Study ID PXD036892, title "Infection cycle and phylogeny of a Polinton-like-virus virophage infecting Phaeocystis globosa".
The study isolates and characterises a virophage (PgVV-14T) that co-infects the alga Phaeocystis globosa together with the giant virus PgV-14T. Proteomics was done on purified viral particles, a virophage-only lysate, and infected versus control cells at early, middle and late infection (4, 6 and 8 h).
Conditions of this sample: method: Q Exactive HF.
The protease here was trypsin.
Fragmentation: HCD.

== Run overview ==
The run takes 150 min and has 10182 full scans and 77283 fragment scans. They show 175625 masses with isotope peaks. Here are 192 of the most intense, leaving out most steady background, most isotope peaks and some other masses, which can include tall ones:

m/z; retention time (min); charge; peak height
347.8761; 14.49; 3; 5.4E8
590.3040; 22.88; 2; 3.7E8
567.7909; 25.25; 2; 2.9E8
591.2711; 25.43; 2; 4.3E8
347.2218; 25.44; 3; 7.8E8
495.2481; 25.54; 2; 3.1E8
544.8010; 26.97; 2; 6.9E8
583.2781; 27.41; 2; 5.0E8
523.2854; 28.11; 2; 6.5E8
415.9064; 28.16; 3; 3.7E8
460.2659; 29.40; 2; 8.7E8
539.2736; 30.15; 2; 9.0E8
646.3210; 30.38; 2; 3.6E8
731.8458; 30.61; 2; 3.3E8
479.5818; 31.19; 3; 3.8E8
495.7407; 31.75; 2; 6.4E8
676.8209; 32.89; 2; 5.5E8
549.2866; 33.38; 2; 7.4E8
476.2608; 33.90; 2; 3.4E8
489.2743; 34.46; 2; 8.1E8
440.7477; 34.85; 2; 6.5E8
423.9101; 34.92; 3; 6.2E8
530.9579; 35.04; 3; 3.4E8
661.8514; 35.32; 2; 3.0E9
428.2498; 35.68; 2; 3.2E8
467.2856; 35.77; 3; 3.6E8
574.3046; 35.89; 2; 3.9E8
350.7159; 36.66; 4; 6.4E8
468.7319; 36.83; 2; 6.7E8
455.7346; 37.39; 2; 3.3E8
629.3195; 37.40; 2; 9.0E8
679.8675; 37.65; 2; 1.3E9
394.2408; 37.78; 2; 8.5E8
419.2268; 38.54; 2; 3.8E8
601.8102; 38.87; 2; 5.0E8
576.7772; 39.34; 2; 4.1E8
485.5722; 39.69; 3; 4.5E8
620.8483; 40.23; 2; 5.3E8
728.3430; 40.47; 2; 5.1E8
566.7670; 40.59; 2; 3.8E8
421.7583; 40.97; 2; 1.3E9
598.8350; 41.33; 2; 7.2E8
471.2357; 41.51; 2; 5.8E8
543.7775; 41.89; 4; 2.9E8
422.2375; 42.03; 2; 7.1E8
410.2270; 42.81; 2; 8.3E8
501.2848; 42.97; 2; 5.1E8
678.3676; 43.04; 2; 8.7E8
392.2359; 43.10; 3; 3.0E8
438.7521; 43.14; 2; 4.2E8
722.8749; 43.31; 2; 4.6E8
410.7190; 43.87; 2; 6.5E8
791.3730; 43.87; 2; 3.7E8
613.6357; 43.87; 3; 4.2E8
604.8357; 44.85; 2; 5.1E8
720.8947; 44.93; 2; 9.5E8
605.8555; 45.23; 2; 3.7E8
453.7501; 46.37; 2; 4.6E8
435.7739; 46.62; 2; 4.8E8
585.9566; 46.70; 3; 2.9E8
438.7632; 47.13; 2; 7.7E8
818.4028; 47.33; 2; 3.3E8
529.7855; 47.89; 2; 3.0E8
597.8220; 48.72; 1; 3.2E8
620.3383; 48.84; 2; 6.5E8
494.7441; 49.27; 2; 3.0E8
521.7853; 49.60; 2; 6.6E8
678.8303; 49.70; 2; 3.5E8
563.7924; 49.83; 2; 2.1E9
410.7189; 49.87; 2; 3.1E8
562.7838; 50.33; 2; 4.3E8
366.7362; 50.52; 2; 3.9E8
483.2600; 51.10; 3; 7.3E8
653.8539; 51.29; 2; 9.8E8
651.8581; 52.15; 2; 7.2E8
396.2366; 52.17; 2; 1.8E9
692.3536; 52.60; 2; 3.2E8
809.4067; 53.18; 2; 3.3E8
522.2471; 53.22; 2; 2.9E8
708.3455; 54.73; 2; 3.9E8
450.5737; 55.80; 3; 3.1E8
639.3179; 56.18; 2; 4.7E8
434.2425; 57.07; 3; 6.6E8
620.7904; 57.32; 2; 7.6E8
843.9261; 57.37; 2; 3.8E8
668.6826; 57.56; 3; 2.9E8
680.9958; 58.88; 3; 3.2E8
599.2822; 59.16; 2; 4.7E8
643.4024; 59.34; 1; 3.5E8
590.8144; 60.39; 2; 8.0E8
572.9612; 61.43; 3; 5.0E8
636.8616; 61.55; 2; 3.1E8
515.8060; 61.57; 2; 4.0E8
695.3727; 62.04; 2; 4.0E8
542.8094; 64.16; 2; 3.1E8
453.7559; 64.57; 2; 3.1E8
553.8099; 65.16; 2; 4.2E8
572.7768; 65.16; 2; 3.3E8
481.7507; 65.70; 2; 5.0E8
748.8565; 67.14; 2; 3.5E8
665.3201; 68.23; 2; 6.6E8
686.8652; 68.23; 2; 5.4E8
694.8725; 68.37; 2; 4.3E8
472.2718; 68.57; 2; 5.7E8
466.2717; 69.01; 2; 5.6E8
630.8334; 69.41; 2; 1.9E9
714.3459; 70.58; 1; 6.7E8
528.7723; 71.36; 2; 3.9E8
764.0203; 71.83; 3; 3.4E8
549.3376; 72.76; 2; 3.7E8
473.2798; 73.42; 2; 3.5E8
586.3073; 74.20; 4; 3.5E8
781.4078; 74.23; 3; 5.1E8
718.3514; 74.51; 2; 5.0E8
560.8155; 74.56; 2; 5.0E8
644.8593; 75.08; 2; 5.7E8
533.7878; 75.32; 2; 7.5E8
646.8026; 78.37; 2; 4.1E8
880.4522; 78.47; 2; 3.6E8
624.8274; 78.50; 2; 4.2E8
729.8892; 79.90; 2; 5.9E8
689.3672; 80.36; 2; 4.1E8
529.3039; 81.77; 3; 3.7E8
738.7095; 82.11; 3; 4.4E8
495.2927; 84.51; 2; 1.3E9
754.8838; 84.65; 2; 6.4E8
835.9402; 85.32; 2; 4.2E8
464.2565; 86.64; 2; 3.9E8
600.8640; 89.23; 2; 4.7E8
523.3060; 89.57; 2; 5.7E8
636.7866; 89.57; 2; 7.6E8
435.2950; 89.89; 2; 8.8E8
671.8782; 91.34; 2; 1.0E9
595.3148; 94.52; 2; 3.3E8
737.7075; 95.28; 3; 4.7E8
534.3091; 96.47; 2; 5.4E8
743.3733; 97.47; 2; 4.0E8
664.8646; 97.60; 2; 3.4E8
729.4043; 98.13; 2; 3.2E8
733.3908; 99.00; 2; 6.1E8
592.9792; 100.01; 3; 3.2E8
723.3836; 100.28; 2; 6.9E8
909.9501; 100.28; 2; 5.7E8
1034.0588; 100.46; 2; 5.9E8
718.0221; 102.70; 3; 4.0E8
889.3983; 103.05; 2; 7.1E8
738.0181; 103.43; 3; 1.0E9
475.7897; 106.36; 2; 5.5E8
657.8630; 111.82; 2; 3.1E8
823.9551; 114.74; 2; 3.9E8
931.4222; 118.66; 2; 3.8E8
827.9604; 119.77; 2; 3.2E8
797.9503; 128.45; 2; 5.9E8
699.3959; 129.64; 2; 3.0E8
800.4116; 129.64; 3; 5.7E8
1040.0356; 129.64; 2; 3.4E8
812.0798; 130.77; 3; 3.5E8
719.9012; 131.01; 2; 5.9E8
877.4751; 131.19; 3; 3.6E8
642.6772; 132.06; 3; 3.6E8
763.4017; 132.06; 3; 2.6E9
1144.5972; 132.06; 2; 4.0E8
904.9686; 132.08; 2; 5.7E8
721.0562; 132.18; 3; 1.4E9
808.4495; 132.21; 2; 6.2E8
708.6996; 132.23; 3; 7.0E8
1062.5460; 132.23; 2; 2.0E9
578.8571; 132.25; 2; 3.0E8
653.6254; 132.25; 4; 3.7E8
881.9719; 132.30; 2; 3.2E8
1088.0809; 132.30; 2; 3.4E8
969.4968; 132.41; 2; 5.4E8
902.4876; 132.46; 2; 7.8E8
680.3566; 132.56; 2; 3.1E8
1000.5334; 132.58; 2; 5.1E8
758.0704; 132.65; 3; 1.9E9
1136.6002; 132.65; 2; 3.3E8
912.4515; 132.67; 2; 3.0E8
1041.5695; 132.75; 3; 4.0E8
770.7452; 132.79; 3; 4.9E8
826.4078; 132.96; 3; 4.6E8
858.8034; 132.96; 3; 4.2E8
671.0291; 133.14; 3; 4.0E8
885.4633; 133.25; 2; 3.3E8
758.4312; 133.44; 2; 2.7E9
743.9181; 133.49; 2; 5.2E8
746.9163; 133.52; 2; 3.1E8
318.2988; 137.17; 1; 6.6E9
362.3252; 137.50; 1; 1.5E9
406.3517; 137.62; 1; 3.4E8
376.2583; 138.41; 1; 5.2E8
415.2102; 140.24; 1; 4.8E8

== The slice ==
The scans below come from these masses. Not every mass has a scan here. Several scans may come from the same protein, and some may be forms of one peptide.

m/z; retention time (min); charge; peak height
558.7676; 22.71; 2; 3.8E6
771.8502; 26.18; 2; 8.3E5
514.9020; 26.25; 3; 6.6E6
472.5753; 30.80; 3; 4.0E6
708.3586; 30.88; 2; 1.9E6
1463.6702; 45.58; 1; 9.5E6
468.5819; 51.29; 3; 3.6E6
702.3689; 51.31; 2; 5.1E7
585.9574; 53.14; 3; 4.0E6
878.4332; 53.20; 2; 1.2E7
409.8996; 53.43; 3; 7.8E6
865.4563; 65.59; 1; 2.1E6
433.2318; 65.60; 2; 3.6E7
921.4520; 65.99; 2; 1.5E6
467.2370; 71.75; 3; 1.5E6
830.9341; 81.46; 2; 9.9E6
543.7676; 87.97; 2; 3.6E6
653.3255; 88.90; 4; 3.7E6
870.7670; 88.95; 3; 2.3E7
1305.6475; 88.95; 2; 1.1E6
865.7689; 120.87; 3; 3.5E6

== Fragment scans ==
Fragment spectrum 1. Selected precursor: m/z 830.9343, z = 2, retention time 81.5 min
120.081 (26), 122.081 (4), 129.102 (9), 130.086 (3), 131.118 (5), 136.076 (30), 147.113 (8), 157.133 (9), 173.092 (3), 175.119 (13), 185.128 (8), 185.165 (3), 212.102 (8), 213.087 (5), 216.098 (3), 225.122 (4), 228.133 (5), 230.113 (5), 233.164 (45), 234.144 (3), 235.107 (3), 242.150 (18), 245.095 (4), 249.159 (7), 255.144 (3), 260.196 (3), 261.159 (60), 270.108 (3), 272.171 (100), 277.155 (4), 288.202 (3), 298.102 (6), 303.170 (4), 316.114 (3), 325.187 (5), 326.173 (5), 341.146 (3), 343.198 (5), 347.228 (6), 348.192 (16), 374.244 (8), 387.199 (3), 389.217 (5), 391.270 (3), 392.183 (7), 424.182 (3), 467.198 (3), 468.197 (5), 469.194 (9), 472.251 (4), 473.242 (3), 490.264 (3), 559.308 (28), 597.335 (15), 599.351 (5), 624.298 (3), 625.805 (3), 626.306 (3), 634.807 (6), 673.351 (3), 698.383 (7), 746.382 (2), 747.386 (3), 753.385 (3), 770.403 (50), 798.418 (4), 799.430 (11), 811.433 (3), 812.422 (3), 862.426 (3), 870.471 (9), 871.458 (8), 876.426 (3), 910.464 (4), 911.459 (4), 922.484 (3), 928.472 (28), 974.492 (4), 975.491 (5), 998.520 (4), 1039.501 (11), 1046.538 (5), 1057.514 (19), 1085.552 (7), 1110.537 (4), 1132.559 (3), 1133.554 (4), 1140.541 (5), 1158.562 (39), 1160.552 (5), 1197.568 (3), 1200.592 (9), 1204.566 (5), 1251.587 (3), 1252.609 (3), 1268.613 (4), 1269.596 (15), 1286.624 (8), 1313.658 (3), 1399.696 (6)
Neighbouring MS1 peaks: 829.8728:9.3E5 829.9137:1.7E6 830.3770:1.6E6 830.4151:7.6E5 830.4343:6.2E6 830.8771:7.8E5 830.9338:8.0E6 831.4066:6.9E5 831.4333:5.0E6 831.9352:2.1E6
Peptide call: AIYLDSQATTPLDPR
ID confidence: 99%
From: cysteine desulfurase (PANT1444_LOCUS17316, A0A7S0NAE9, Phaeocystis antarctica)
Assignments: 136.076 -> Y immonium; 157.133 -> a2; 175.119 -> y1; 185.128 -> b2; 255.144 -> y2-NH3; 272.171 -> y2; 326.173 -> int. PLD; 348.192 -> b3; 387.199 -> y3; 392.183 -> int. YLD; 597.335 -> y5; 698.383 -> y6; 799.430 -> y7; 862.426 -> b8; 870.471 -> y8; 998.520 -> y9; 1085.552 -> y10; 1200.592 -> y11; 1313.658 -> y12

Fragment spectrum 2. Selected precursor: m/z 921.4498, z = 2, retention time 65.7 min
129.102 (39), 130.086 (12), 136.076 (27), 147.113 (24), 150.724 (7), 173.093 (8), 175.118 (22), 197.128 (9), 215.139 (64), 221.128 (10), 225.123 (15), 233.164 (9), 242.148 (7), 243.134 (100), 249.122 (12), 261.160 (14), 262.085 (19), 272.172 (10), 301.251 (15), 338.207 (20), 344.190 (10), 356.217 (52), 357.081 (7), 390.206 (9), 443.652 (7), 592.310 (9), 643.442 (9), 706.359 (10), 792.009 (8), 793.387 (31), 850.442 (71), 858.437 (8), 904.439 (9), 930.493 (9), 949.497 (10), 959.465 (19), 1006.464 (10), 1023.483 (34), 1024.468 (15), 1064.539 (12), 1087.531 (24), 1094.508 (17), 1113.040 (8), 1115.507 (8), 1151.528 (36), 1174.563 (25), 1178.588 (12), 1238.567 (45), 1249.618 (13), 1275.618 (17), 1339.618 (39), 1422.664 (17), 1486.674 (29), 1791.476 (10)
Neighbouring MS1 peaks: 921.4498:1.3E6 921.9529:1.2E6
Peptide call: EIIFTSGATESNNM[Oxidation]AIK
ID confidence: 99%
From: cysteine desulfurase (PANT1444_LOCUS17316, A0A7S0NAE9, Phaeocystis antarctica)
Assignments: 129.102 -> y1-H2O; 130.086 -> y1-NH3; 147.113 -> y1; 173.093 -> int. AT; 215.139 -> a2; 221.128 -> int. FT-CO; 225.123 -> b2-H2O; 233.164 -> int. IF-CO; 243.134 -> b2; 249.122 -> int. FT; 261.160 -> int. IF; 262.085 -> int. NM[Oxidation]; 338.207 -> b3-H2O; 356.217 -> b3; 592.310 -> y5; 706.359 -> y6; 793.387 -> y7; 1006.464 -> y9-NH3; 1023.483 -> y9; 1087.531 -> y11-CH4SO; 1094.508 -> y10; 1151.528 -> y11; 1174.563 -> y12-CH4SO; 1238.567 -> y12; 1275.618 -> y13-CH4SO; 1339.618 -> y13; 1486.674 -> y14

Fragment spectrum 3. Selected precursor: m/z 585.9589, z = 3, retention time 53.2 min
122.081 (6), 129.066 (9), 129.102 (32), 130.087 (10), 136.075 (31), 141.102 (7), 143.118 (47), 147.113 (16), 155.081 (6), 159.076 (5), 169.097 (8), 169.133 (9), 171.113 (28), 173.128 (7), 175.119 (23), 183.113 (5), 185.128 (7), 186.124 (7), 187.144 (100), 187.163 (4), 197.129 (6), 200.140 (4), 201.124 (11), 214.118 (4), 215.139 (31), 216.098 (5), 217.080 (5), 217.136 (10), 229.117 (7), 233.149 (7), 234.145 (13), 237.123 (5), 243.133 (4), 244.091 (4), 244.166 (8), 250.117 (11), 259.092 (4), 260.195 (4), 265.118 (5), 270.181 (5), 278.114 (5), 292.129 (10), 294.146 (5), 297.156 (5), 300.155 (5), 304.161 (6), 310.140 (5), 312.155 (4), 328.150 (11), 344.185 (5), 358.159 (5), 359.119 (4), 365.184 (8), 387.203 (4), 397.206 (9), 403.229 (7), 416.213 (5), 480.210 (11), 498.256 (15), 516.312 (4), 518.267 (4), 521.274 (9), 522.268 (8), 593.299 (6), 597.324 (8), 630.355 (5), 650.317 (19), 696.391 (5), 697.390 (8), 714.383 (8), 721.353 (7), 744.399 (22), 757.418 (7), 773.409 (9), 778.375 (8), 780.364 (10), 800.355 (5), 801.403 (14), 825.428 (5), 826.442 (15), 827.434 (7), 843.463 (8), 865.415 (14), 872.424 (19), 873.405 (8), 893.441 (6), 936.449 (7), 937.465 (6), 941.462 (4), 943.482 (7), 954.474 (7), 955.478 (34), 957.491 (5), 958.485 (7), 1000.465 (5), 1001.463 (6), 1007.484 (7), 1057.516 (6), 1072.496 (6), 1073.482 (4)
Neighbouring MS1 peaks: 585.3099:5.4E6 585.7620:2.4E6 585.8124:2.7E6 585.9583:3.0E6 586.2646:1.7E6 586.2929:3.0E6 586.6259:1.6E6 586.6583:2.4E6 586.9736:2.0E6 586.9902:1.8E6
Peptide call: AVVSTYQAASGAGLDAM[Oxidation]K
ID confidence: 99%
From: Semialdehyde dehydrogenase NAD-binding domain-containing protein (PANT1444_LOCUS19411, A0A7S0I1P1, Phaeocystis antarctica)
Assignments: 129.102 -> y1-H2O; 130.087 -> y1-NH3; 136.075 -> Y immonium; 143.118 -> a2; 147.113 -> y1; 171.113 -> b2; 216.098 -> int. ASG; 270.181 -> b3; 294.146 -> y2; 297.156 -> y5 2+; 300.155 -> int. LDA; 365.184 -> y3; 416.213 -> y4-CH4SO; 480.210 -> y4; 593.299 -> y5; 650.317 -> y6; 721.353 -> y7; 778.375 -> y8; 865.415 -> y9; 936.449 -> y10; 943.482 -> y11-CH4SO; 1007.484 -> y11

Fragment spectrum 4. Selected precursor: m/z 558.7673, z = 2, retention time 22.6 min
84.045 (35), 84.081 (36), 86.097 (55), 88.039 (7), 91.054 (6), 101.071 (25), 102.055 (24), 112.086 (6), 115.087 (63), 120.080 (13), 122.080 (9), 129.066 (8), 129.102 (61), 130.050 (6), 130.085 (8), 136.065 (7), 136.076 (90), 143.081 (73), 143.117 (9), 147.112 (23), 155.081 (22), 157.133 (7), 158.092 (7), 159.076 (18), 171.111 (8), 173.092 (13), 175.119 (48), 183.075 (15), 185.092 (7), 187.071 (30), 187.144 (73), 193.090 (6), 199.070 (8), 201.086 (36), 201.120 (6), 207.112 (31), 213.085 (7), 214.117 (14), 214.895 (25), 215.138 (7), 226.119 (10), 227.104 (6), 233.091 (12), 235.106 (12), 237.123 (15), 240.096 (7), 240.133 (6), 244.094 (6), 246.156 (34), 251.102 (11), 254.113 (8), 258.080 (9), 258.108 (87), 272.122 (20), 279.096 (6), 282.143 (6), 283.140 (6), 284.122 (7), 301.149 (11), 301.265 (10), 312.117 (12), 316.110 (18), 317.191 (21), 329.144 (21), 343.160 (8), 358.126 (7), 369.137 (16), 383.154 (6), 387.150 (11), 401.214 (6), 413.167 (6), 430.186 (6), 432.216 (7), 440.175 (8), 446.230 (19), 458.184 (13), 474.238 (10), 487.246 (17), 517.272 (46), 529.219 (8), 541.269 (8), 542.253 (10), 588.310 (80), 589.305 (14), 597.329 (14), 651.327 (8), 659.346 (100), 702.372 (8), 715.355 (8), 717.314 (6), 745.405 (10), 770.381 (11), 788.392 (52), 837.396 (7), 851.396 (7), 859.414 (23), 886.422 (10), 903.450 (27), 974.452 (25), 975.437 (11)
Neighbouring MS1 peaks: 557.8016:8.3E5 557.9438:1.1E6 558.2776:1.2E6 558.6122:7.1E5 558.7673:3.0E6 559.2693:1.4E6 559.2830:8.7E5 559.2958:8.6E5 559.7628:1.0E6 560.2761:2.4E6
Peptide call: QEEAAAAEAAR
ID confidence: 99%
From: RING-type domain-containing protein (PANT1444_LOCUS7350, A0A7S0HKD3, Phaeocystis antarctica)
Assignments: 84.045 -> E-H2O immonium; 101.071 -> a1; 102.055 -> E immonium; 112.086 -> R-NH3 immonium; 158.092 -> y1-NH3; 175.119 -> y1; 214.117 -> int. AAA; 240.096 -> b2-H2O; 246.156 -> y2; 254.113 -> int. EAA-H2O; 258.108 -> b2; 272.122 -> int. EAA; 317.191 -> y3; 343.160 -> int. EAAA; 369.137 -> b3-H2O; 387.150 -> b3; 440.175 -> b4-H2O; 446.230 -> y4; 458.184 -> b4; 517.272 -> y5; 529.219 -> b5; 588.310 -> y6; 659.346 -> y7

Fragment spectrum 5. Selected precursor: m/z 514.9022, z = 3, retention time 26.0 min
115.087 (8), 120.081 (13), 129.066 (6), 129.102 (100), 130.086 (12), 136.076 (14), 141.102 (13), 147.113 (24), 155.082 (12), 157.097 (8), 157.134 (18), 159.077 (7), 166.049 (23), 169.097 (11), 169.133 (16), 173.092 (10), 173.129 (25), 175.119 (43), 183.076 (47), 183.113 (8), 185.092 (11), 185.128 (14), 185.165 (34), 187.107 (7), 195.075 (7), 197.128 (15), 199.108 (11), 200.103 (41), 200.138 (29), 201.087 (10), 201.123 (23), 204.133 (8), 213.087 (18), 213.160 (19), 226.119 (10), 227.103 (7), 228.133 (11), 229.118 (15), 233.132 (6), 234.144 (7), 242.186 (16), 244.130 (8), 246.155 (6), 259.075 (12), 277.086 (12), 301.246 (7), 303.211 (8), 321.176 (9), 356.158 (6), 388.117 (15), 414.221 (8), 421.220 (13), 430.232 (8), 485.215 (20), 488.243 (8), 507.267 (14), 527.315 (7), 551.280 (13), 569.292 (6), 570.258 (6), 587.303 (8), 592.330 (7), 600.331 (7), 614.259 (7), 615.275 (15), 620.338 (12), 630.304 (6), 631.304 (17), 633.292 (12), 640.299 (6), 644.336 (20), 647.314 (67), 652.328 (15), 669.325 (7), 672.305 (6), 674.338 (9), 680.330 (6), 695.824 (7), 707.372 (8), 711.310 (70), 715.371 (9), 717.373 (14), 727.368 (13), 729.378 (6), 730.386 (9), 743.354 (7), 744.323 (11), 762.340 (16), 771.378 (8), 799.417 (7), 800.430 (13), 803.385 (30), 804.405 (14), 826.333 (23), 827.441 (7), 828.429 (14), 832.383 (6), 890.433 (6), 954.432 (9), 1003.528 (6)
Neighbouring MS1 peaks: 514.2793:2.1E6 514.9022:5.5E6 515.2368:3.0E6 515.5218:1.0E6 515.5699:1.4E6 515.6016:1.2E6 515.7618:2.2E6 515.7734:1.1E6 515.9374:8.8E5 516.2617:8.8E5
Peptide call: AQEM[Oxidation]LKDPEYM[Oxidation]R
ID confidence: 99%
From: STI1 domain-containing protein (PANT1444_LOCUS10174, A0A7S0EL26, Phaeocystis antarctica)
Assignments: 136.076 -> Y immonium; 175.119 -> y1; 183.076 -> b2-NH3; 200.103 -> b2; 356.158 -> y5 2+; 421.220 -> y3-CH4SO; 485.215 -> y3; 614.259 -> y4; 640.299 -> y10-CH4SO 2+; 647.314 -> y5-CH4SO; 672.305 -> y10 2+; 711.310 -> y5; 762.340 -> y6-CH4SO; 826.333 -> y6; 832.383 -> b7; 890.433 -> y7-CH4SO; 954.432 -> y7

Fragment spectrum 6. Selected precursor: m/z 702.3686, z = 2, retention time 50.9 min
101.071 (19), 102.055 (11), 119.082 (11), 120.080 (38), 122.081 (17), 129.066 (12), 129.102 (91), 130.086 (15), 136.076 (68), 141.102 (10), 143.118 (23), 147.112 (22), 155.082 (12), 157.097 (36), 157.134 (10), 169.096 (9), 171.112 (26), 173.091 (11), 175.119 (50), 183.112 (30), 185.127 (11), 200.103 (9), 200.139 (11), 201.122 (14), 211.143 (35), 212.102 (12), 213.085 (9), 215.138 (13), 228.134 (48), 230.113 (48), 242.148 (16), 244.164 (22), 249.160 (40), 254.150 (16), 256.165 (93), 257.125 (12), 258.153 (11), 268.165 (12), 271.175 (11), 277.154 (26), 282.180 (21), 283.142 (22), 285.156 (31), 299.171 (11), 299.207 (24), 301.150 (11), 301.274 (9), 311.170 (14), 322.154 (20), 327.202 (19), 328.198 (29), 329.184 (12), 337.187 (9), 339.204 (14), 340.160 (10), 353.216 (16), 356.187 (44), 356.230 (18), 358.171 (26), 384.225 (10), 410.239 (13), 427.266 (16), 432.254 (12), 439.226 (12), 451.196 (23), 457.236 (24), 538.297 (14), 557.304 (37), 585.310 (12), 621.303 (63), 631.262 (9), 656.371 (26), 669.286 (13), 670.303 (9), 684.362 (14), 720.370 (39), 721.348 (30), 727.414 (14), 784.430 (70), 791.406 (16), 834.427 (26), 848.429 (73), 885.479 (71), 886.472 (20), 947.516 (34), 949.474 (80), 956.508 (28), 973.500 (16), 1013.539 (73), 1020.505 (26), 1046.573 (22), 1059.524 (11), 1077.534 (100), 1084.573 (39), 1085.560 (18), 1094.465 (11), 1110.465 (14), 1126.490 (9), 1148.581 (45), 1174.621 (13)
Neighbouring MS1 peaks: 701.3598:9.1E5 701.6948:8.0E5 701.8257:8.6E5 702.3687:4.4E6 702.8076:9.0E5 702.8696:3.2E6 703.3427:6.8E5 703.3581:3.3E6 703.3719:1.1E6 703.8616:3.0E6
Peptide call: VGVAGATGAVGIEM[Oxidation]R
ID confidence: 99%
From: Semialdehyde dehydrogenase NAD-binding domain-containing protein (PANT1444_LOCUS19411, A0A7S0I1P1, Phaeocystis antarctica)
Assignments: 102.055 -> E immonium; 129.102 -> a2; 157.097 -> b2; 175.119 -> y1; 200.103 -> int. AGA; 212.102 -> int. GAT-H2O; 228.134 -> int. GVA; 230.113 -> int. GAT; 256.165 -> b3; 258.153 -> y2-CH4SO; 285.156 -> int. GVAG; 299.171 -> int. VAGA; 299.207 -> a4; 301.150 -> int. AGAT; 322.154 -> y2; 327.202 -> b4; 329.184 -> int. TGAV; 356.230 -> a5; 384.225 -> b5; 451.196 -> y3; 538.297 -> b7-H2O; 557.304 -> y5-CH4SO; 621.303 -> y5; 656.371 -> a9; 684.362 -> b9; 720.370 -> y6; 784.430 -> y8-CH4SO; 791.406 -> y7; 848.429 -> y8; 885.479 -> y9-CH4SO; 949.474 -> y9; 956.508 -> y10-CH4SO; 1013.539 -> y11-CH4SO; 1020.505 -> y10; 1059.524 -> y11-H2O; 1077.534 -> y11; 1084.573 -> y12-CH4SO

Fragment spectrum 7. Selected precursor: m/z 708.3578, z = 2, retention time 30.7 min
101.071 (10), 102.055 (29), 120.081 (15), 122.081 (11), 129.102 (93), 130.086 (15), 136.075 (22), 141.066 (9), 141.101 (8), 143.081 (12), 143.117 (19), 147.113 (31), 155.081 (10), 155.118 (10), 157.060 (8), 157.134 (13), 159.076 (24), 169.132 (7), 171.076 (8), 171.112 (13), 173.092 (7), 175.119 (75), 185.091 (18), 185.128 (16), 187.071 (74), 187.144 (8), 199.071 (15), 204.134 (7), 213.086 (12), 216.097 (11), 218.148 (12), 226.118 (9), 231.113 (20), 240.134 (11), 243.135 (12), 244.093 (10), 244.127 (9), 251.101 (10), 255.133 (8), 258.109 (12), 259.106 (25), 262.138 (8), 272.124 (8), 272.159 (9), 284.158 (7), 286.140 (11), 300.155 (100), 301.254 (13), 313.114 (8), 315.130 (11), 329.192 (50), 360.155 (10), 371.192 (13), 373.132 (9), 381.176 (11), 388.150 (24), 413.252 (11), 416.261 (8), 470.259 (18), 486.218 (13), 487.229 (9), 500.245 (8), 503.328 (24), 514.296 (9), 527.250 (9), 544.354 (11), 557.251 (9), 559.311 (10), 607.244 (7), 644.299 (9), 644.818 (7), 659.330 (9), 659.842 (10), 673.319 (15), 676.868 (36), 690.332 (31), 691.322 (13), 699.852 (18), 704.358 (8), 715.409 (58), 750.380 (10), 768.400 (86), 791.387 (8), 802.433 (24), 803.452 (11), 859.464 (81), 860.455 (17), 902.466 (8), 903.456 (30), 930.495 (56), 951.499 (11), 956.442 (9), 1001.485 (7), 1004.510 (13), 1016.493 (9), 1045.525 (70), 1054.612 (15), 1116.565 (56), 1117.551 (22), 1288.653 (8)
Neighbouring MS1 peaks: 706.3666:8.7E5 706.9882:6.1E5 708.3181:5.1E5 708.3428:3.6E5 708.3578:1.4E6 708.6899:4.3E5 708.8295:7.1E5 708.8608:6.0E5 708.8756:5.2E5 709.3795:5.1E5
Peptide call: DALADAGSPDVSK[Methyl]R
ID confidence: 85%
From: Ketosynthase family 3 (KS3) domain-containing protein (PANT1444_LOCUS3978, A0A7S0E617, Phaeocystis antarctica)
Assignments: 159.076 -> a2; 175.119 -> y1; 187.071 -> b2; 216.097 -> int. AGS; 244.093 -> int. DAG; 258.109 -> int. ADA; 272.159 -> a3; 300.155 -> b3; 315.130 -> int. ADAG; 371.192 -> b4; 486.218 -> b5; 503.328 -> y4; 557.251 -> b6; 699.852 -> p-NH3 2+; 715.409 -> y6; 802.433 -> y7; 859.464 -> y8; 930.495 -> y9; 1045.525 -> y10; 1116.565 -> y11

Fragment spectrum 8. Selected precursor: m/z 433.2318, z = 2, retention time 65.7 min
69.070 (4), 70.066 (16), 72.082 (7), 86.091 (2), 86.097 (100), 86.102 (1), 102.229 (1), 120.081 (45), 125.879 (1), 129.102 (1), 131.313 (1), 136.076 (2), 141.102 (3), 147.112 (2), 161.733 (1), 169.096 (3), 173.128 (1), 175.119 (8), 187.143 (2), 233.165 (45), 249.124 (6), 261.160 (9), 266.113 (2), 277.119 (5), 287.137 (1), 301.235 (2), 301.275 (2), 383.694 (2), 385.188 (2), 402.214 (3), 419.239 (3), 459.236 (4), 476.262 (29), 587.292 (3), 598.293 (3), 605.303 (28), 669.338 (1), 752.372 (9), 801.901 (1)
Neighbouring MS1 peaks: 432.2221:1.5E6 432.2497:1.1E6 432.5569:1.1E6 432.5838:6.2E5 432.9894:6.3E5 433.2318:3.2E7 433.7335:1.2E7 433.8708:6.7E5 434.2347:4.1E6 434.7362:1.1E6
Peptide call: IFEGPFR
ID confidence: 95%
From: Semialdehyde dehydrogenase NAD-binding domain-containing protein (PANT1444_LOCUS19411, A0A7S0I1P1, Phaeocystis antarctica)
Assignments: 70.066 -> P immonium; 86.097 -> L/I immonium; 120.081 -> F immonium; 175.119 -> y1; 233.165 -> a2; 249.124 -> int. FE-CO; 261.160 -> b2; 277.119 -> int. FE; 402.214 -> y3-NH3; 419.239 -> y3; 459.236 -> y4-NH3; 476.262 -> y4; 587.292 -> y5-H2O; 605.303 -> y5; 752.372 -> y6

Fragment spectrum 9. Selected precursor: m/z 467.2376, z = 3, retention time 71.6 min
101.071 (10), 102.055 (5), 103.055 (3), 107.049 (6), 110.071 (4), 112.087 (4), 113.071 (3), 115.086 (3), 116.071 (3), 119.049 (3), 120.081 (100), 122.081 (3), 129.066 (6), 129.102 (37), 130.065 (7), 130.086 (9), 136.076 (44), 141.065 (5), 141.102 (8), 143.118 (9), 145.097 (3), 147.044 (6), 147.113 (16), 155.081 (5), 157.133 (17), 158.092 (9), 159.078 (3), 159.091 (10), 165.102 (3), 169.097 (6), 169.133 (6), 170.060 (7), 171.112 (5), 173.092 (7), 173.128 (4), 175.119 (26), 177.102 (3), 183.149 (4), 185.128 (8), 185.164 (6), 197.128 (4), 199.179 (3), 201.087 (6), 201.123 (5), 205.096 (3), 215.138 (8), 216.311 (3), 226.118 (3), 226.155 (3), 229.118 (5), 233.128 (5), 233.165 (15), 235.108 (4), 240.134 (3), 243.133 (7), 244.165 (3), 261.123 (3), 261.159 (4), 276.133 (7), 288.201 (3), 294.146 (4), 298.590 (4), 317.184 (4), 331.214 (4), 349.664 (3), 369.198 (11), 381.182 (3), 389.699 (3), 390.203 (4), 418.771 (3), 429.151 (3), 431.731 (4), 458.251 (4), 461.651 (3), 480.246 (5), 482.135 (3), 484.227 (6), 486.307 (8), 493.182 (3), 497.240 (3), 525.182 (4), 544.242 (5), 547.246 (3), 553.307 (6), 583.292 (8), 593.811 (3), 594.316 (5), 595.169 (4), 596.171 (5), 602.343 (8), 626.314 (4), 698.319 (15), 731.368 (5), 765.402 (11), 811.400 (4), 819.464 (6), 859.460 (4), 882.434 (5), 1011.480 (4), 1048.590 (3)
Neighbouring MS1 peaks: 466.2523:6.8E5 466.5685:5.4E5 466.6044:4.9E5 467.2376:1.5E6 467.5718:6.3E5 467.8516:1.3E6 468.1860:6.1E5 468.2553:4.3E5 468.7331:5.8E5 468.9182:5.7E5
Peptide call: GAFIEAIDVDHGR
ID confidence: 99%
From: Ketosynthase family 3 (KS3) domain-containing protein (PANT1444_LOCUS3978, A0A7S0E617, Phaeocystis antarctica)
Assignments: 101.071 -> a2; 102.055 -> E immonium; 110.071 -> H immonium; 112.087 -> R-NH3 immonium; 120.081 -> F immonium; 129.066 -> b2; 158.092 -> y1-NH3; 175.119 -> y1; 276.133 -> b3; 349.664 -> y6 2+; 369.198 -> y3; 390.203 -> int. FIE; 484.227 -> y4; 497.240 -> y9-H2O 2+; 583.292 -> y5; 698.319 -> y6; 811.400 -> y7; 882.434 -> y8; 1011.480 -> y9

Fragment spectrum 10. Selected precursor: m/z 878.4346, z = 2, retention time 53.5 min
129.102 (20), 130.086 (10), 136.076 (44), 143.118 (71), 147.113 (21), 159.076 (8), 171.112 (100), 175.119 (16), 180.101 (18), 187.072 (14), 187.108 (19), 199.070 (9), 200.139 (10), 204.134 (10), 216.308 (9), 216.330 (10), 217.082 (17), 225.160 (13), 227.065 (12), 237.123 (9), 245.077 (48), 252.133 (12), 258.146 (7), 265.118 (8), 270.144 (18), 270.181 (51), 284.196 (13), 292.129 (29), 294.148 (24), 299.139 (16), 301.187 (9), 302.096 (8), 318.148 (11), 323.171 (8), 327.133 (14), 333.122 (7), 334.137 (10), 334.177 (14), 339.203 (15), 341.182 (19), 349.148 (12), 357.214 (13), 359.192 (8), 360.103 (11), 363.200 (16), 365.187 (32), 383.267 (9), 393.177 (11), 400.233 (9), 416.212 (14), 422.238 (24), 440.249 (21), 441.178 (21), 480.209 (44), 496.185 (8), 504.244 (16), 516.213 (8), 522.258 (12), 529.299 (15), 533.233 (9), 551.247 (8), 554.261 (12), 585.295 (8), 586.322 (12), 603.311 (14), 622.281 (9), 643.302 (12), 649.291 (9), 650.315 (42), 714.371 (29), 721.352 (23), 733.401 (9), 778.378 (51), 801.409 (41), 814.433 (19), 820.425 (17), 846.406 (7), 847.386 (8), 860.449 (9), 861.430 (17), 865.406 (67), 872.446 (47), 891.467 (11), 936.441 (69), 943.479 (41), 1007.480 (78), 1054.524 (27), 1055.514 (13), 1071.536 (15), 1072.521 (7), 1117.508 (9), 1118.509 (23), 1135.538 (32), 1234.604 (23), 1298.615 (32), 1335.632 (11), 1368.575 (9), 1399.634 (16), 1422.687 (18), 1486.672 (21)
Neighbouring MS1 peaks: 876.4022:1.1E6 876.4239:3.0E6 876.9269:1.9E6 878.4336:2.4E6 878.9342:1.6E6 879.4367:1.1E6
Same neutral mass as scan 3, in a different charge state and at about the same time. Recurring here: that scan's y3, y4, y6, y7, y8, y9, y10 and y11.
Peptide call: AVVSTYQAASGAGLDAM[Oxidation]K
ID confidence: 99%
From: Semialdehyde dehydrogenase NAD-binding domain-containing protein (PANT1444_LOCUS19411, A0A7S0I1P1, Phaeocystis antarctica)
Assignments: 129.102 -> y1-H2O; 130.086 -> y1-NH3; 136.076 -> Y immonium; 143.118 -> a2; 147.113 -> y1; 159.076 -> int. AS; 171.112 -> b2; 187.072 -> int. DA; 187.108 -> int. VS; 237.123 -> int. TY-CO; 265.118 -> int. TY; 270.181 -> b3; 292.129 -> int. YQ; 294.148 -> y2; 301.187 -> y3-CH4SO; 339.203 -> b4-H2O; 357.214 -> b4; 365.187 -> y3; 393.177 -> int. TYQ; 416.212 -> y4-CH4SO; 440.249 -> b5-H2O; 480.209 -> y4; 504.244 -> y11 2+; 529.299 -> y5-CH4SO; 586.322 -> y6-CH4SO; 603.311 -> b6-H2O; 650.315 -> y6; 721.352 -> y7; 778.378 -> y8; 801.409 -> y9-CH4SO; 820.425 -> b8; 847.386 -> y9-H2O; 865.406 -> y9; 872.446 -> y10-CH4SO; 891.467 -> b9; 936.441 -> y10; 943.479 -> y11-CH4SO; 1007.480 -> y11; 1071.536 -> y12-CH4SO; 1118.509 -> y12-NH3; 1135.538 -> y12; 1234.604 -> y13-CH4SO; 1298.615 -> y13; 1399.634 -> y14; 1422.687 -> y15-CH4SO; 1486.672 -> y15

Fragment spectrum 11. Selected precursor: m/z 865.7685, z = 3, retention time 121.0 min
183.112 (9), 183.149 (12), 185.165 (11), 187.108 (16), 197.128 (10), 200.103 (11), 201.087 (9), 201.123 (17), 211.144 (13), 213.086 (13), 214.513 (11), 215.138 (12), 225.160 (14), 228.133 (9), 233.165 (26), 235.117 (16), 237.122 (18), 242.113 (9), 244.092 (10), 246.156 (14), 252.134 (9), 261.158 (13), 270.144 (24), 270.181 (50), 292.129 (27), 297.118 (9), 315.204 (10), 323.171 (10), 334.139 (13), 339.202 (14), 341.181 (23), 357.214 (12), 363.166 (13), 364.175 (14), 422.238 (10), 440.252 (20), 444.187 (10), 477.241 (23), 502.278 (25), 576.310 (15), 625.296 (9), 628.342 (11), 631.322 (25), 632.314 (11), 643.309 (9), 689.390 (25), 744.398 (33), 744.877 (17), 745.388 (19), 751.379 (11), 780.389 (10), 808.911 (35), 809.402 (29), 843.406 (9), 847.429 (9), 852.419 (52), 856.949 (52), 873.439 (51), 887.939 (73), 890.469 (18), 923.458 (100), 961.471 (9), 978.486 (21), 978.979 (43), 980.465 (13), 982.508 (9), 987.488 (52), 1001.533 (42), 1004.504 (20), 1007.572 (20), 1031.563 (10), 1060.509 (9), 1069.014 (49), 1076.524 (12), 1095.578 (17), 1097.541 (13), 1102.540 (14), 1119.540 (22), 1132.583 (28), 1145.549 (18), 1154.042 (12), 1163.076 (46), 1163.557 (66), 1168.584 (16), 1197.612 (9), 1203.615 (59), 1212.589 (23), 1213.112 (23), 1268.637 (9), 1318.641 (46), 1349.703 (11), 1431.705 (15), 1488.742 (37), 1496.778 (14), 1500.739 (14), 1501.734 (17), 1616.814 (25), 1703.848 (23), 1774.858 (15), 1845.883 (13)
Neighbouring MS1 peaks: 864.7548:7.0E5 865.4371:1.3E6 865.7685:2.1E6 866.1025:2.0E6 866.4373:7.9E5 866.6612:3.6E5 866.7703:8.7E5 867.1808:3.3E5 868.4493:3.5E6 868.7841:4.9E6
Peptide call: AVVSTYQAASGAGLDAMKELEQQAR isolated at M+1
ID confidence: 99%
From: Semialdehyde dehydrogenase NAD-binding domain-containing protein (PANT1444_LOCUS19411, A0A7S0I1P1, Phaeocystis antarctica)
Assignments: 187.108 -> int. VS; 200.103 -> int. QA; 246.156 -> y2; 270.181 -> b3; 292.129 -> int. YQ; 339.202 -> b4-H2O; 357.214 -> b4; 363.166 -> int. YQA; 440.252 -> b5-H2O; 502.278 -> y4; 631.322 -> y5; 744.398 -> y6; 744.877 -> y13 2+; 780.389 -> y14 2+; 808.911 -> y15 2+; 843.406 -> y16-H2O 2+; 852.419 -> y16 2+; 873.439 -> y7; 887.939 -> y17 2+; 923.458 -> y18 2+; 961.471 -> b10-NH3; 978.486 -> b10; 978.979 -> y19-NH3 2+; 987.488 -> y19 2+; 1001.533 -> y8; 1060.509 -> y20-NH3 2+; 1069.014 -> y20 2+; 1102.540 -> b22-NH3 2+; 1119.540 -> y21 2+; 1132.583 -> y9; 1145.549 -> b13-H2O; 1154.042 -> y22-H2O 2+; 1163.076 -> y22 2+; 1163.557 -> b13; 1203.615 -> y10; 1212.589 -> y23 2+; 1318.641 -> y11; 1431.705 -> y12; 1488.742 -> y13; 1616.814 -> y15; 1703.848 -> y16; 1774.858 -> y17; 1845.883 -> y18

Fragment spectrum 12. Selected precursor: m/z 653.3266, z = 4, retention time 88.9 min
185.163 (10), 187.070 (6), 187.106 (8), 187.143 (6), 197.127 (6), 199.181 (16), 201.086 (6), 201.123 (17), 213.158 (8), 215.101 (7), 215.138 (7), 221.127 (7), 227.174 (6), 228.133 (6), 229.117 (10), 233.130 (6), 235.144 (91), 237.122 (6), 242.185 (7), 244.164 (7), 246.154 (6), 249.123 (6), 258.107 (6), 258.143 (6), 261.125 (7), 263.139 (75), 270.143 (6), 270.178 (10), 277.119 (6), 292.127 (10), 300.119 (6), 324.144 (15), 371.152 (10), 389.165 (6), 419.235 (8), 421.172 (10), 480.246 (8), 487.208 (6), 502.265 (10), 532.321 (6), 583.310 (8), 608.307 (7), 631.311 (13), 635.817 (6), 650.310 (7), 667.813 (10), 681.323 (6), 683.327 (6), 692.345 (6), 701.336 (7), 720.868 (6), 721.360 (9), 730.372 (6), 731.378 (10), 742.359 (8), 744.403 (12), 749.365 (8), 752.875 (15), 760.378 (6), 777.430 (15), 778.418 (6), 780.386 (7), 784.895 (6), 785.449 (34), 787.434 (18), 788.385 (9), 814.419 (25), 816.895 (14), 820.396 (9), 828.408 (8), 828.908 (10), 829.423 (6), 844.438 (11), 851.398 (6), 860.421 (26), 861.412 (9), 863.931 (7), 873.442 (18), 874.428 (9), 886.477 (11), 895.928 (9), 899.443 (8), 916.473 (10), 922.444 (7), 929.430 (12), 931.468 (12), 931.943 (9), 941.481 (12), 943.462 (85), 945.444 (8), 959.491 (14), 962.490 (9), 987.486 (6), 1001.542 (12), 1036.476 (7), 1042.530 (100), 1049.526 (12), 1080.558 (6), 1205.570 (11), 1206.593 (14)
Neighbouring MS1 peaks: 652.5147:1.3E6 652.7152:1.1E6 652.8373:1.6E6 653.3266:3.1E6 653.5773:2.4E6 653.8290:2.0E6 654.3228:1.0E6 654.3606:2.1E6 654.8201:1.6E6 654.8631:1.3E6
Relative to scan 10, the neutral mass is about 854.42 Da heavier. Recurring here: that scan's b3. Moved by the same mass, divided by the ion's charge: scan 10's y1 to 1001.542 (y8 here), y11 2+ to 931.468 (y18 2+ here).
Peptide call: AVVSTYQAASGAGLDAM[Oxidation]KELEQQAR
ID confidence: 99%
From: Semialdehyde dehydrogenase NAD-binding domain-containing protein (PANT1444_LOCUS19411, A0A7S0I1P1, Phaeocystis antarctica)
Assignments: 242.185 -> a3; 246.154 -> y2; 270.178 -> b3; 502.265 -> y4; 631.311 -> y5; 635.817 -> y11-CH4SO 2+; 667.813 -> y11 2+; 720.868 -> y13-CH4SO 2+; 731.378 -> b7-H2O; 744.403 -> y6; 749.365 -> b7; 752.875 -> y13 2+; 784.895 -> y15-CH4SO 2+; 788.385 -> y14 2+; 816.895 -> y15 2+; 851.398 -> y16-H2O 2+; 860.421 -> y16 2+; 863.931 -> y17-CH4SO 2+; 873.442 -> y7; 874.428 -> b9-NH3; 895.928 -> y17 2+; 922.444 -> y18-H2O 2+; 931.468 -> y18 2+; 1001.542 -> y8

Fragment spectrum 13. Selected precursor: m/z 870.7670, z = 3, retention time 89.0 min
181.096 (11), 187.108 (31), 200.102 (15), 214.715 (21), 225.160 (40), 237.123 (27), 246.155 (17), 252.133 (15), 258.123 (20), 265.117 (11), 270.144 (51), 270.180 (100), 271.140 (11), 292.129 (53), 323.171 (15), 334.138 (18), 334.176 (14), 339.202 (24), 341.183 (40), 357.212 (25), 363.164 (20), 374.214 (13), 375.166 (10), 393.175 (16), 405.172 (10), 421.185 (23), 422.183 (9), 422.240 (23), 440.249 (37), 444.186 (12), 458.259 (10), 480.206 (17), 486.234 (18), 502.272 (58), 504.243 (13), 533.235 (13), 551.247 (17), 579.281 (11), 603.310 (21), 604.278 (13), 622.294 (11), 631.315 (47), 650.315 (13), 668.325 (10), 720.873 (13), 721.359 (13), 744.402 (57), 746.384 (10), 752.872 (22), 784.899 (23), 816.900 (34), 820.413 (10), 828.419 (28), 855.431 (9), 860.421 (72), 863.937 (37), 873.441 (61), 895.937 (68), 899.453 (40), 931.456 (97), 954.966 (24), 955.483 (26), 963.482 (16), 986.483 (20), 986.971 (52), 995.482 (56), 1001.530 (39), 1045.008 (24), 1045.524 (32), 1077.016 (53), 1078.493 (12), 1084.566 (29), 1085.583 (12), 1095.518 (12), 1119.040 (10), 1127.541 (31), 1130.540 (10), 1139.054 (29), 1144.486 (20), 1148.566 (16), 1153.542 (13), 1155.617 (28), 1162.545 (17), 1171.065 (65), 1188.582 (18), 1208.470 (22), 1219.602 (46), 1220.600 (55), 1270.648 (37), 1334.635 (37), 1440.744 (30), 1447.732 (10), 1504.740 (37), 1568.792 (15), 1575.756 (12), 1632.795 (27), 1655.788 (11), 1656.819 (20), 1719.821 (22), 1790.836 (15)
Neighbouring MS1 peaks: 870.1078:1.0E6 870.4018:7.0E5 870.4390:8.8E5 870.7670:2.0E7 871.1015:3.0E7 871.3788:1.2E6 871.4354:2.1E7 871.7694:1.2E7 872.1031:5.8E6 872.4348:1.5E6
Same neutral mass as scan 12, in a different charge state and at about the same time. Shared peaks include scan 12's y6, y7, y8, y13 2+, y15 2+, y16 2+, y17 2+ and y18 2+.
Peptide call: AVVSTYQAASGAGLDAM[Oxidation]KELEQQAR
ID confidence: 99%
From: Semialdehyde dehydrogenase NAD-binding domain-containing protein (PANT1444_LOCUS19411, A0A7S0I1P1, Phaeocystis antarctica)
Assignments: 187.108 -> int. VS; 200.102 -> int. QA; 237.123 -> int. TY-CO; 246.155 -> y2; 265.117 -> int. TY; 270.180 -> b3; 271.140 -> int. QAA; 292.129 -> int. YQ; 339.202 -> b4-H2O; 357.212 -> b4; 363.164 -> int. YQA; 374.214 -> y3; 375.166 -> int. TYQ-H2O; 393.175 -> int. TYQ; 440.249 -> b5-H2O; 458.259 -> b5; 480.206 -> int. STYQ; 502.272 -> y4; 603.310 -> b6-H2O; 631.315 -> y5; 720.873 -> y13-CH4SO 2+; 744.402 -> y6; 752.872 -> y13 2+; 784.899 -> y15-CH4SO 2+; 816.900 -> y15 2+; 820.413 -> b8; 828.419 -> y16-CH4SO 2+; 855.431 -> y7-H2O; 860.421 -> y16 2+; 863.937 -> y17-CH4SO 2+; 873.441 -> y7; 895.937 -> y17 2+; 899.453 -> y18-CH4SO 2+; 931.456 -> y18 2+; 963.482 -> y19-CH4SO 2+; 986.483 -> y19-H2O 2+; 986.971 -> y19-NH3 2+; 995.482 -> y19 2+; 1001.530 -> y8; 1077.016 -> y20 2+; 1084.566 -> y9-CH4SO; 1119.040 -> b22 2+; 1127.541 -> y21 2+; 1139.054 -> y22-CH4SO 2+; 1148.566 -> y9; 1162.545 -> y22-NH3 2+; 1171.065 -> y22 2+; 1188.582 -> y23-CH4SO 2+; 1219.602 -> y10; 1220.600 -> y23 2+; 1334.635 -> y11; 1440.744 -> y13-CH4SO; 1447.732 -> y12; 1504.740 -> y13; 1568.792 -> y15-CH4SO; 1575.756 -> y14; 1632.795 -> y15; 1719.821 -> y16

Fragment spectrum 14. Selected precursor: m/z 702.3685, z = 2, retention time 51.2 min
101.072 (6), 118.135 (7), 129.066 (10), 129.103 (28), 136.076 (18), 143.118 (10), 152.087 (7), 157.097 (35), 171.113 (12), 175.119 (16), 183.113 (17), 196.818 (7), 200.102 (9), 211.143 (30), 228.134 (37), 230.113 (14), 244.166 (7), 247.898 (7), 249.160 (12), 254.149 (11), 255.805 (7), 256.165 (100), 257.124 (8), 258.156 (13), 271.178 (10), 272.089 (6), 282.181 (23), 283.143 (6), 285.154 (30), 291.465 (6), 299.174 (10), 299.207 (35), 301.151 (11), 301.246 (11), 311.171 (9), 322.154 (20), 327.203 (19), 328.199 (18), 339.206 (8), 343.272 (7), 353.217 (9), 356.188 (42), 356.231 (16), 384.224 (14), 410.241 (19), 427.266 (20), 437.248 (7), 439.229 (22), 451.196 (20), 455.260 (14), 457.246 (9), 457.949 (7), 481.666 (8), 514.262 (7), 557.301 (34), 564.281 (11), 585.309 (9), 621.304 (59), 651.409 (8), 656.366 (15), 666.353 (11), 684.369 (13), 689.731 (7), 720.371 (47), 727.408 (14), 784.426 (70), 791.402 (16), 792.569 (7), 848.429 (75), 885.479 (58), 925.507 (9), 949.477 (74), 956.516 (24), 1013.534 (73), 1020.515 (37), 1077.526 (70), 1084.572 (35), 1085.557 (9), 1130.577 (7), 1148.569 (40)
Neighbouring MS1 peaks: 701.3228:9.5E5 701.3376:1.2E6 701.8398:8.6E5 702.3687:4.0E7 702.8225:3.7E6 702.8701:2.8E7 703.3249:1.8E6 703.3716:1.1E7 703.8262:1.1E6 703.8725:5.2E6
The same precursor as scan 6 and at about the same time. Recurring here: scan 6's y3, y5, y6, y7, y8, y9, y10 and y11.
Peptide call: VGVAGATGAVGIEM[Oxidation]R
ID confidence: 99%
From: Semialdehyde dehydrogenase NAD-binding domain-containing protein (PANT1444_LOCUS19411, A0A7S0I1P1, Phaeocystis antarctica)
Assignments: 101.072 -> int. AG-CO; 129.066 -> int. AG; 129.103 -> a2; 143.118 -> int. VA-CO; 157.097 -> b2; 171.113 -> int. VA; 175.119 -> y1; 200.102 -> int. AGA; 228.134 -> int. GVA; 230.113 -> int. GAT; 256.165 -> b3; 258.156 -> y2-CH4SO; 285.154 -> int. GVAG; 299.207 -> a4; 301.151 -> int. AGAT; 322.154 -> y2; 327.203 -> b4; 356.231 -> a5; 384.224 -> b5; 427.266 -> a6; 437.248 -> b6-H2O; 451.196 -> y3; 455.260 -> b6; 557.301 -> y5-CH4SO; 564.281 -> y4; 621.304 -> y5; 666.353 -> b9-H2O; 684.369 -> b9; 720.371 -> y6; 727.408 -> y7-CH4SO; 784.426 -> y8-CH4SO; 791.402 -> y7; 848.429 -> y8; 885.479 -> y9-CH4SO; 949.477 -> y9; 956.516 -> y10-CH4SO; 1013.534 -> y11-CH4SO; 1020.515 -> y10; 1077.526 -> y11; 1084.572 -> y12-CH4SO; 1148.569 -> y12

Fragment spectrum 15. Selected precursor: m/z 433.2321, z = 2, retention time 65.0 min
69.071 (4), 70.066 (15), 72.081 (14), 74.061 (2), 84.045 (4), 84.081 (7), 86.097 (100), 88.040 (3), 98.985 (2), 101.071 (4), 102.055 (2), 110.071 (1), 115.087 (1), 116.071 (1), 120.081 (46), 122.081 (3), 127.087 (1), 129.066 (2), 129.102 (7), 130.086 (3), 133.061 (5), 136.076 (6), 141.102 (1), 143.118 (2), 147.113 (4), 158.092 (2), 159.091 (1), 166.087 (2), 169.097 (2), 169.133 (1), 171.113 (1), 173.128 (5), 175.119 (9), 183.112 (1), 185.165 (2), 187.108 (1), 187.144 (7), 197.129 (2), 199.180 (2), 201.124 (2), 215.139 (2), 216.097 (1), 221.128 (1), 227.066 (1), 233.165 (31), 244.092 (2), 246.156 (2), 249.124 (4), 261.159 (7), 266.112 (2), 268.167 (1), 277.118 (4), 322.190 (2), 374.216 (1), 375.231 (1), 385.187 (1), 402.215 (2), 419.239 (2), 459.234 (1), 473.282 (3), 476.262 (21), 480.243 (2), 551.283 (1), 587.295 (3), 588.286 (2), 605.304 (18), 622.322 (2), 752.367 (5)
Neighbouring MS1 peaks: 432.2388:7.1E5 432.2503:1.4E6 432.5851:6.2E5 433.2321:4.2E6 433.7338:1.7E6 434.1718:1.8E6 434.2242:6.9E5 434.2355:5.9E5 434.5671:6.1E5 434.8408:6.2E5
Same precursor as scan 8. The peaks in common include scan 8's b2, y1, y3, y4, y5 and y6.
Peptide call: IFEGPFR
ID confidence: 99%
From: Semialdehyde dehydrogenase NAD-binding domain-containing protein (PANT1444_LOCUS19411, A0A7S0I1P1, Phaeocystis antarctica)
Assignments: 70.066 -> P immonium; 84.045 -> E-H2O immonium; 86.097 -> L/I immonium; 102.055 -> E immonium; 120.081 -> F immonium; 158.092 -> y1-NH3; 175.119 -> y1; 233.165 -> a2; 249.124 -> int. FE-CO; 261.159 -> b2; 277.118 -> int. FE; 322.190 -> y2; 402.215 -> y3-NH3; 419.239 -> y3; 459.234 -> y4-NH3; 476.262 -> y4; 587.295 -> y5-H2O; 605.304 -> y5; 752.367 -> y6

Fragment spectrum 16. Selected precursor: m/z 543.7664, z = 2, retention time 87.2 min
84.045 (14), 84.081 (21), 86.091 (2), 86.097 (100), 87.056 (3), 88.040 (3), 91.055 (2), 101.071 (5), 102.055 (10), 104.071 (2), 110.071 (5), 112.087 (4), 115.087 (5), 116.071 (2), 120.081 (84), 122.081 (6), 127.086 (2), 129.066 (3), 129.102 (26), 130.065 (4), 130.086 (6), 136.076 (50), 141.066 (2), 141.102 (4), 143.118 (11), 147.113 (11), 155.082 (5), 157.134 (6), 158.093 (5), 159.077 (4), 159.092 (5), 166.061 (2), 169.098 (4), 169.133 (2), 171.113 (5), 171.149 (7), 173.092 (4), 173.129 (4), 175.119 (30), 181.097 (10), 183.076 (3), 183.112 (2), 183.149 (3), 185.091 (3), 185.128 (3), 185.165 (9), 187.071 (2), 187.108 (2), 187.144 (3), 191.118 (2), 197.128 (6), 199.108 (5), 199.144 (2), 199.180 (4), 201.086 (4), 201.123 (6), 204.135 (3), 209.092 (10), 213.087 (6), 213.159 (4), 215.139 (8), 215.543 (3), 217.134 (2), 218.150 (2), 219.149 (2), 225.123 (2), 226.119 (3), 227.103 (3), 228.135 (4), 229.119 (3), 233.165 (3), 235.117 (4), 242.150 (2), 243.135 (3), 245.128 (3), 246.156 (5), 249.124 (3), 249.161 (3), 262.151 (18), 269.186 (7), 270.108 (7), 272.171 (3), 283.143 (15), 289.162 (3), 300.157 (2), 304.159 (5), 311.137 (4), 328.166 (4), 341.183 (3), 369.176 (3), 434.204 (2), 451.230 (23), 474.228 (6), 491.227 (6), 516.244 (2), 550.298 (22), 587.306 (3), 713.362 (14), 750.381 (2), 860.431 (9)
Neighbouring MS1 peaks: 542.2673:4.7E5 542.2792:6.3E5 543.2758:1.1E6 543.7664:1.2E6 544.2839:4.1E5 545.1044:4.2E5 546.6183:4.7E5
Peptide call: EPFYVFER
ID confidence: 99%
From: Glycosyl transferase family 1 domain-containing protein (PANT1444_LOCUS10652, A0A7S0EMB9, Phaeocystis antarctica)
Assignments: 84.045 -> E-H2O immonium; 102.055 -> a1; 112.087 -> R-NH3 immonium; 120.081 -> F immonium; 136.076 -> Y immonium; 158.093 -> y1-NH3; 175.119 -> y1; 199.108 -> a2; 209.092 -> b2-H2O; 227.103 -> b2; 304.159 -> y2; 434.204 -> y3-NH3; 451.230 -> y3; 550.298 -> y4; 713.362 -> y5; 860.431 -> y6

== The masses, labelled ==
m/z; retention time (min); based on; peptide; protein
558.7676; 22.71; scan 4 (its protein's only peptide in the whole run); QEEAAAAEAAR; RING-type domain-containing protein (A0A7S0HKD3) (rests on one peptide)
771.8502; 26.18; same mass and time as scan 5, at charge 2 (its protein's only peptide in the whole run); AQEM[Oxidation]LKDPEYM[Oxidation]R; STI1 domain-containing protein (A0A7S0EL26) (rests on one peptide)
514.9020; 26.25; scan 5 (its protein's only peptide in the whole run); AQEM[Oxidation]LKDPEYM[Oxidation]R; STI1 domain-containing protein (A0A7S0EL26) (rests on one peptide)
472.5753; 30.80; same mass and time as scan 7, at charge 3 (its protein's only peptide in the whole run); DALADAGSPDVSK[Methyl]R; Ketosynthase family 3 (KS3) domain-containing protein (A0A7S0E617) (rests on one peptide)
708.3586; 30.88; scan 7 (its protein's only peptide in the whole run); DALADAGSPDVSK[Methyl]R; Ketosynthase family 3 (KS3) domain-containing protein (A0A7S0E617) (rests on one peptide)
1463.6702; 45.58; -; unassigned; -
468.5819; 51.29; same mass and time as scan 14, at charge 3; VGVAGATGAVGIEM[Oxidation]R; Semialdehyde dehydrogenase NAD-binding domain-containing protein (A0A7S0I1P1)
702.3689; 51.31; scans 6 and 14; VGVAGATGAVGIEM[Oxidation]R; Semialdehyde dehydrogenase NAD-binding domain-containing protein (A0A7S0I1P1)
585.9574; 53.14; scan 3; AVVSTYQAASGAGLDAM[Oxidation]K; Semialdehyde dehydrogenase NAD-binding domain-containing protein (A0A7S0I1P1)
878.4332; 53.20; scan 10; AVVSTYQAASGAGLDAM[Oxidation]K; Semialdehyde dehydrogenase NAD-binding domain-containing protein (A0A7S0I1P1)
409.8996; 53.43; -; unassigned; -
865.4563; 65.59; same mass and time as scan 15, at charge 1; IFEGPFR; Semialdehyde dehydrogenase NAD-binding domain-containing protein (A0A7S0I1P1)
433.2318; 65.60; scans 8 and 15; IFEGPFR; Semialdehyde dehydrogenase NAD-binding domain-containing protein (A0A7S0I1P1)
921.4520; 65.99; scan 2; EIIFTSGATESNNM[Oxidation]AIK; cysteine desulfurase (A0A7S0NAE9)
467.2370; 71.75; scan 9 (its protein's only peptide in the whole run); GAFIEAIDVDHGR; Ketosynthase family 3 (KS3) domain-containing protein (A0A7S0E617) (rests on one peptide)
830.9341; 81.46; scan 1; AIYLDSQATTPLDPR; cysteine desulfurase (A0A7S0NAE9)
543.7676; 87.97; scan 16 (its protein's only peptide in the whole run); EPFYVFER; Glycosyl transferase family 1 domain-containing protein (A0A7S0EMB9) (rests on one peptide)
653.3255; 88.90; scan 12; AVVSTYQAASGAGLDAM[Oxidation]KELEQQAR; Semialdehyde dehydrogenase NAD-binding domain-containing protein (A0A7S0I1P1)
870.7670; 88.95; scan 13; AVVSTYQAASGAGLDAM[Oxidation]KELEQQAR; Semialdehyde dehydrogenase NAD-binding domain-containing protein (A0A7S0I1P1)
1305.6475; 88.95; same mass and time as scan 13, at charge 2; AVVSTYQAASGAGLDAM[Oxidation]KELEQQAR; Semialdehyde dehydrogenase NAD-binding domain-containing protein (A0A7S0I1P1)
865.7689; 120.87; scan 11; AVVSTYQAASGAGLDAMKELEQQAR isolated at M+1; Semialdehyde dehydrogenase NAD-binding domain-containing protein (A0A7S0I1P1)

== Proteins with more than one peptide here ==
- Scans 1 and 2: 2 peptides of cysteine desulfurase (PANT1444_LOCUS17316, A0A7S0NAE9, Phaeocystis antarctica). These scans cover residues 59-73 and 121-137 of its 417 residues.
- Scans 3, 6, 8, 10, 11, 12, 13, 14 and 15: 4 peptides of Semialdehyde dehydrogenase NAD-binding domain-containing protein (PANT1444_LOCUS19411, A0A7S0I1P1, Phaeocystis antarctica). These scans cover residues 10-24, 154-178 and 226-232 of its 236 residues.
- Scans 7 and 9: 2 peptides of Ketosynthase family 3 (KS3) domain-containing protein (PANT1444_LOCUS3978, A0A7S0E617, Phaeocystis antarctica). These scans cover residues 134-147 and 572-584 of its 852 residues.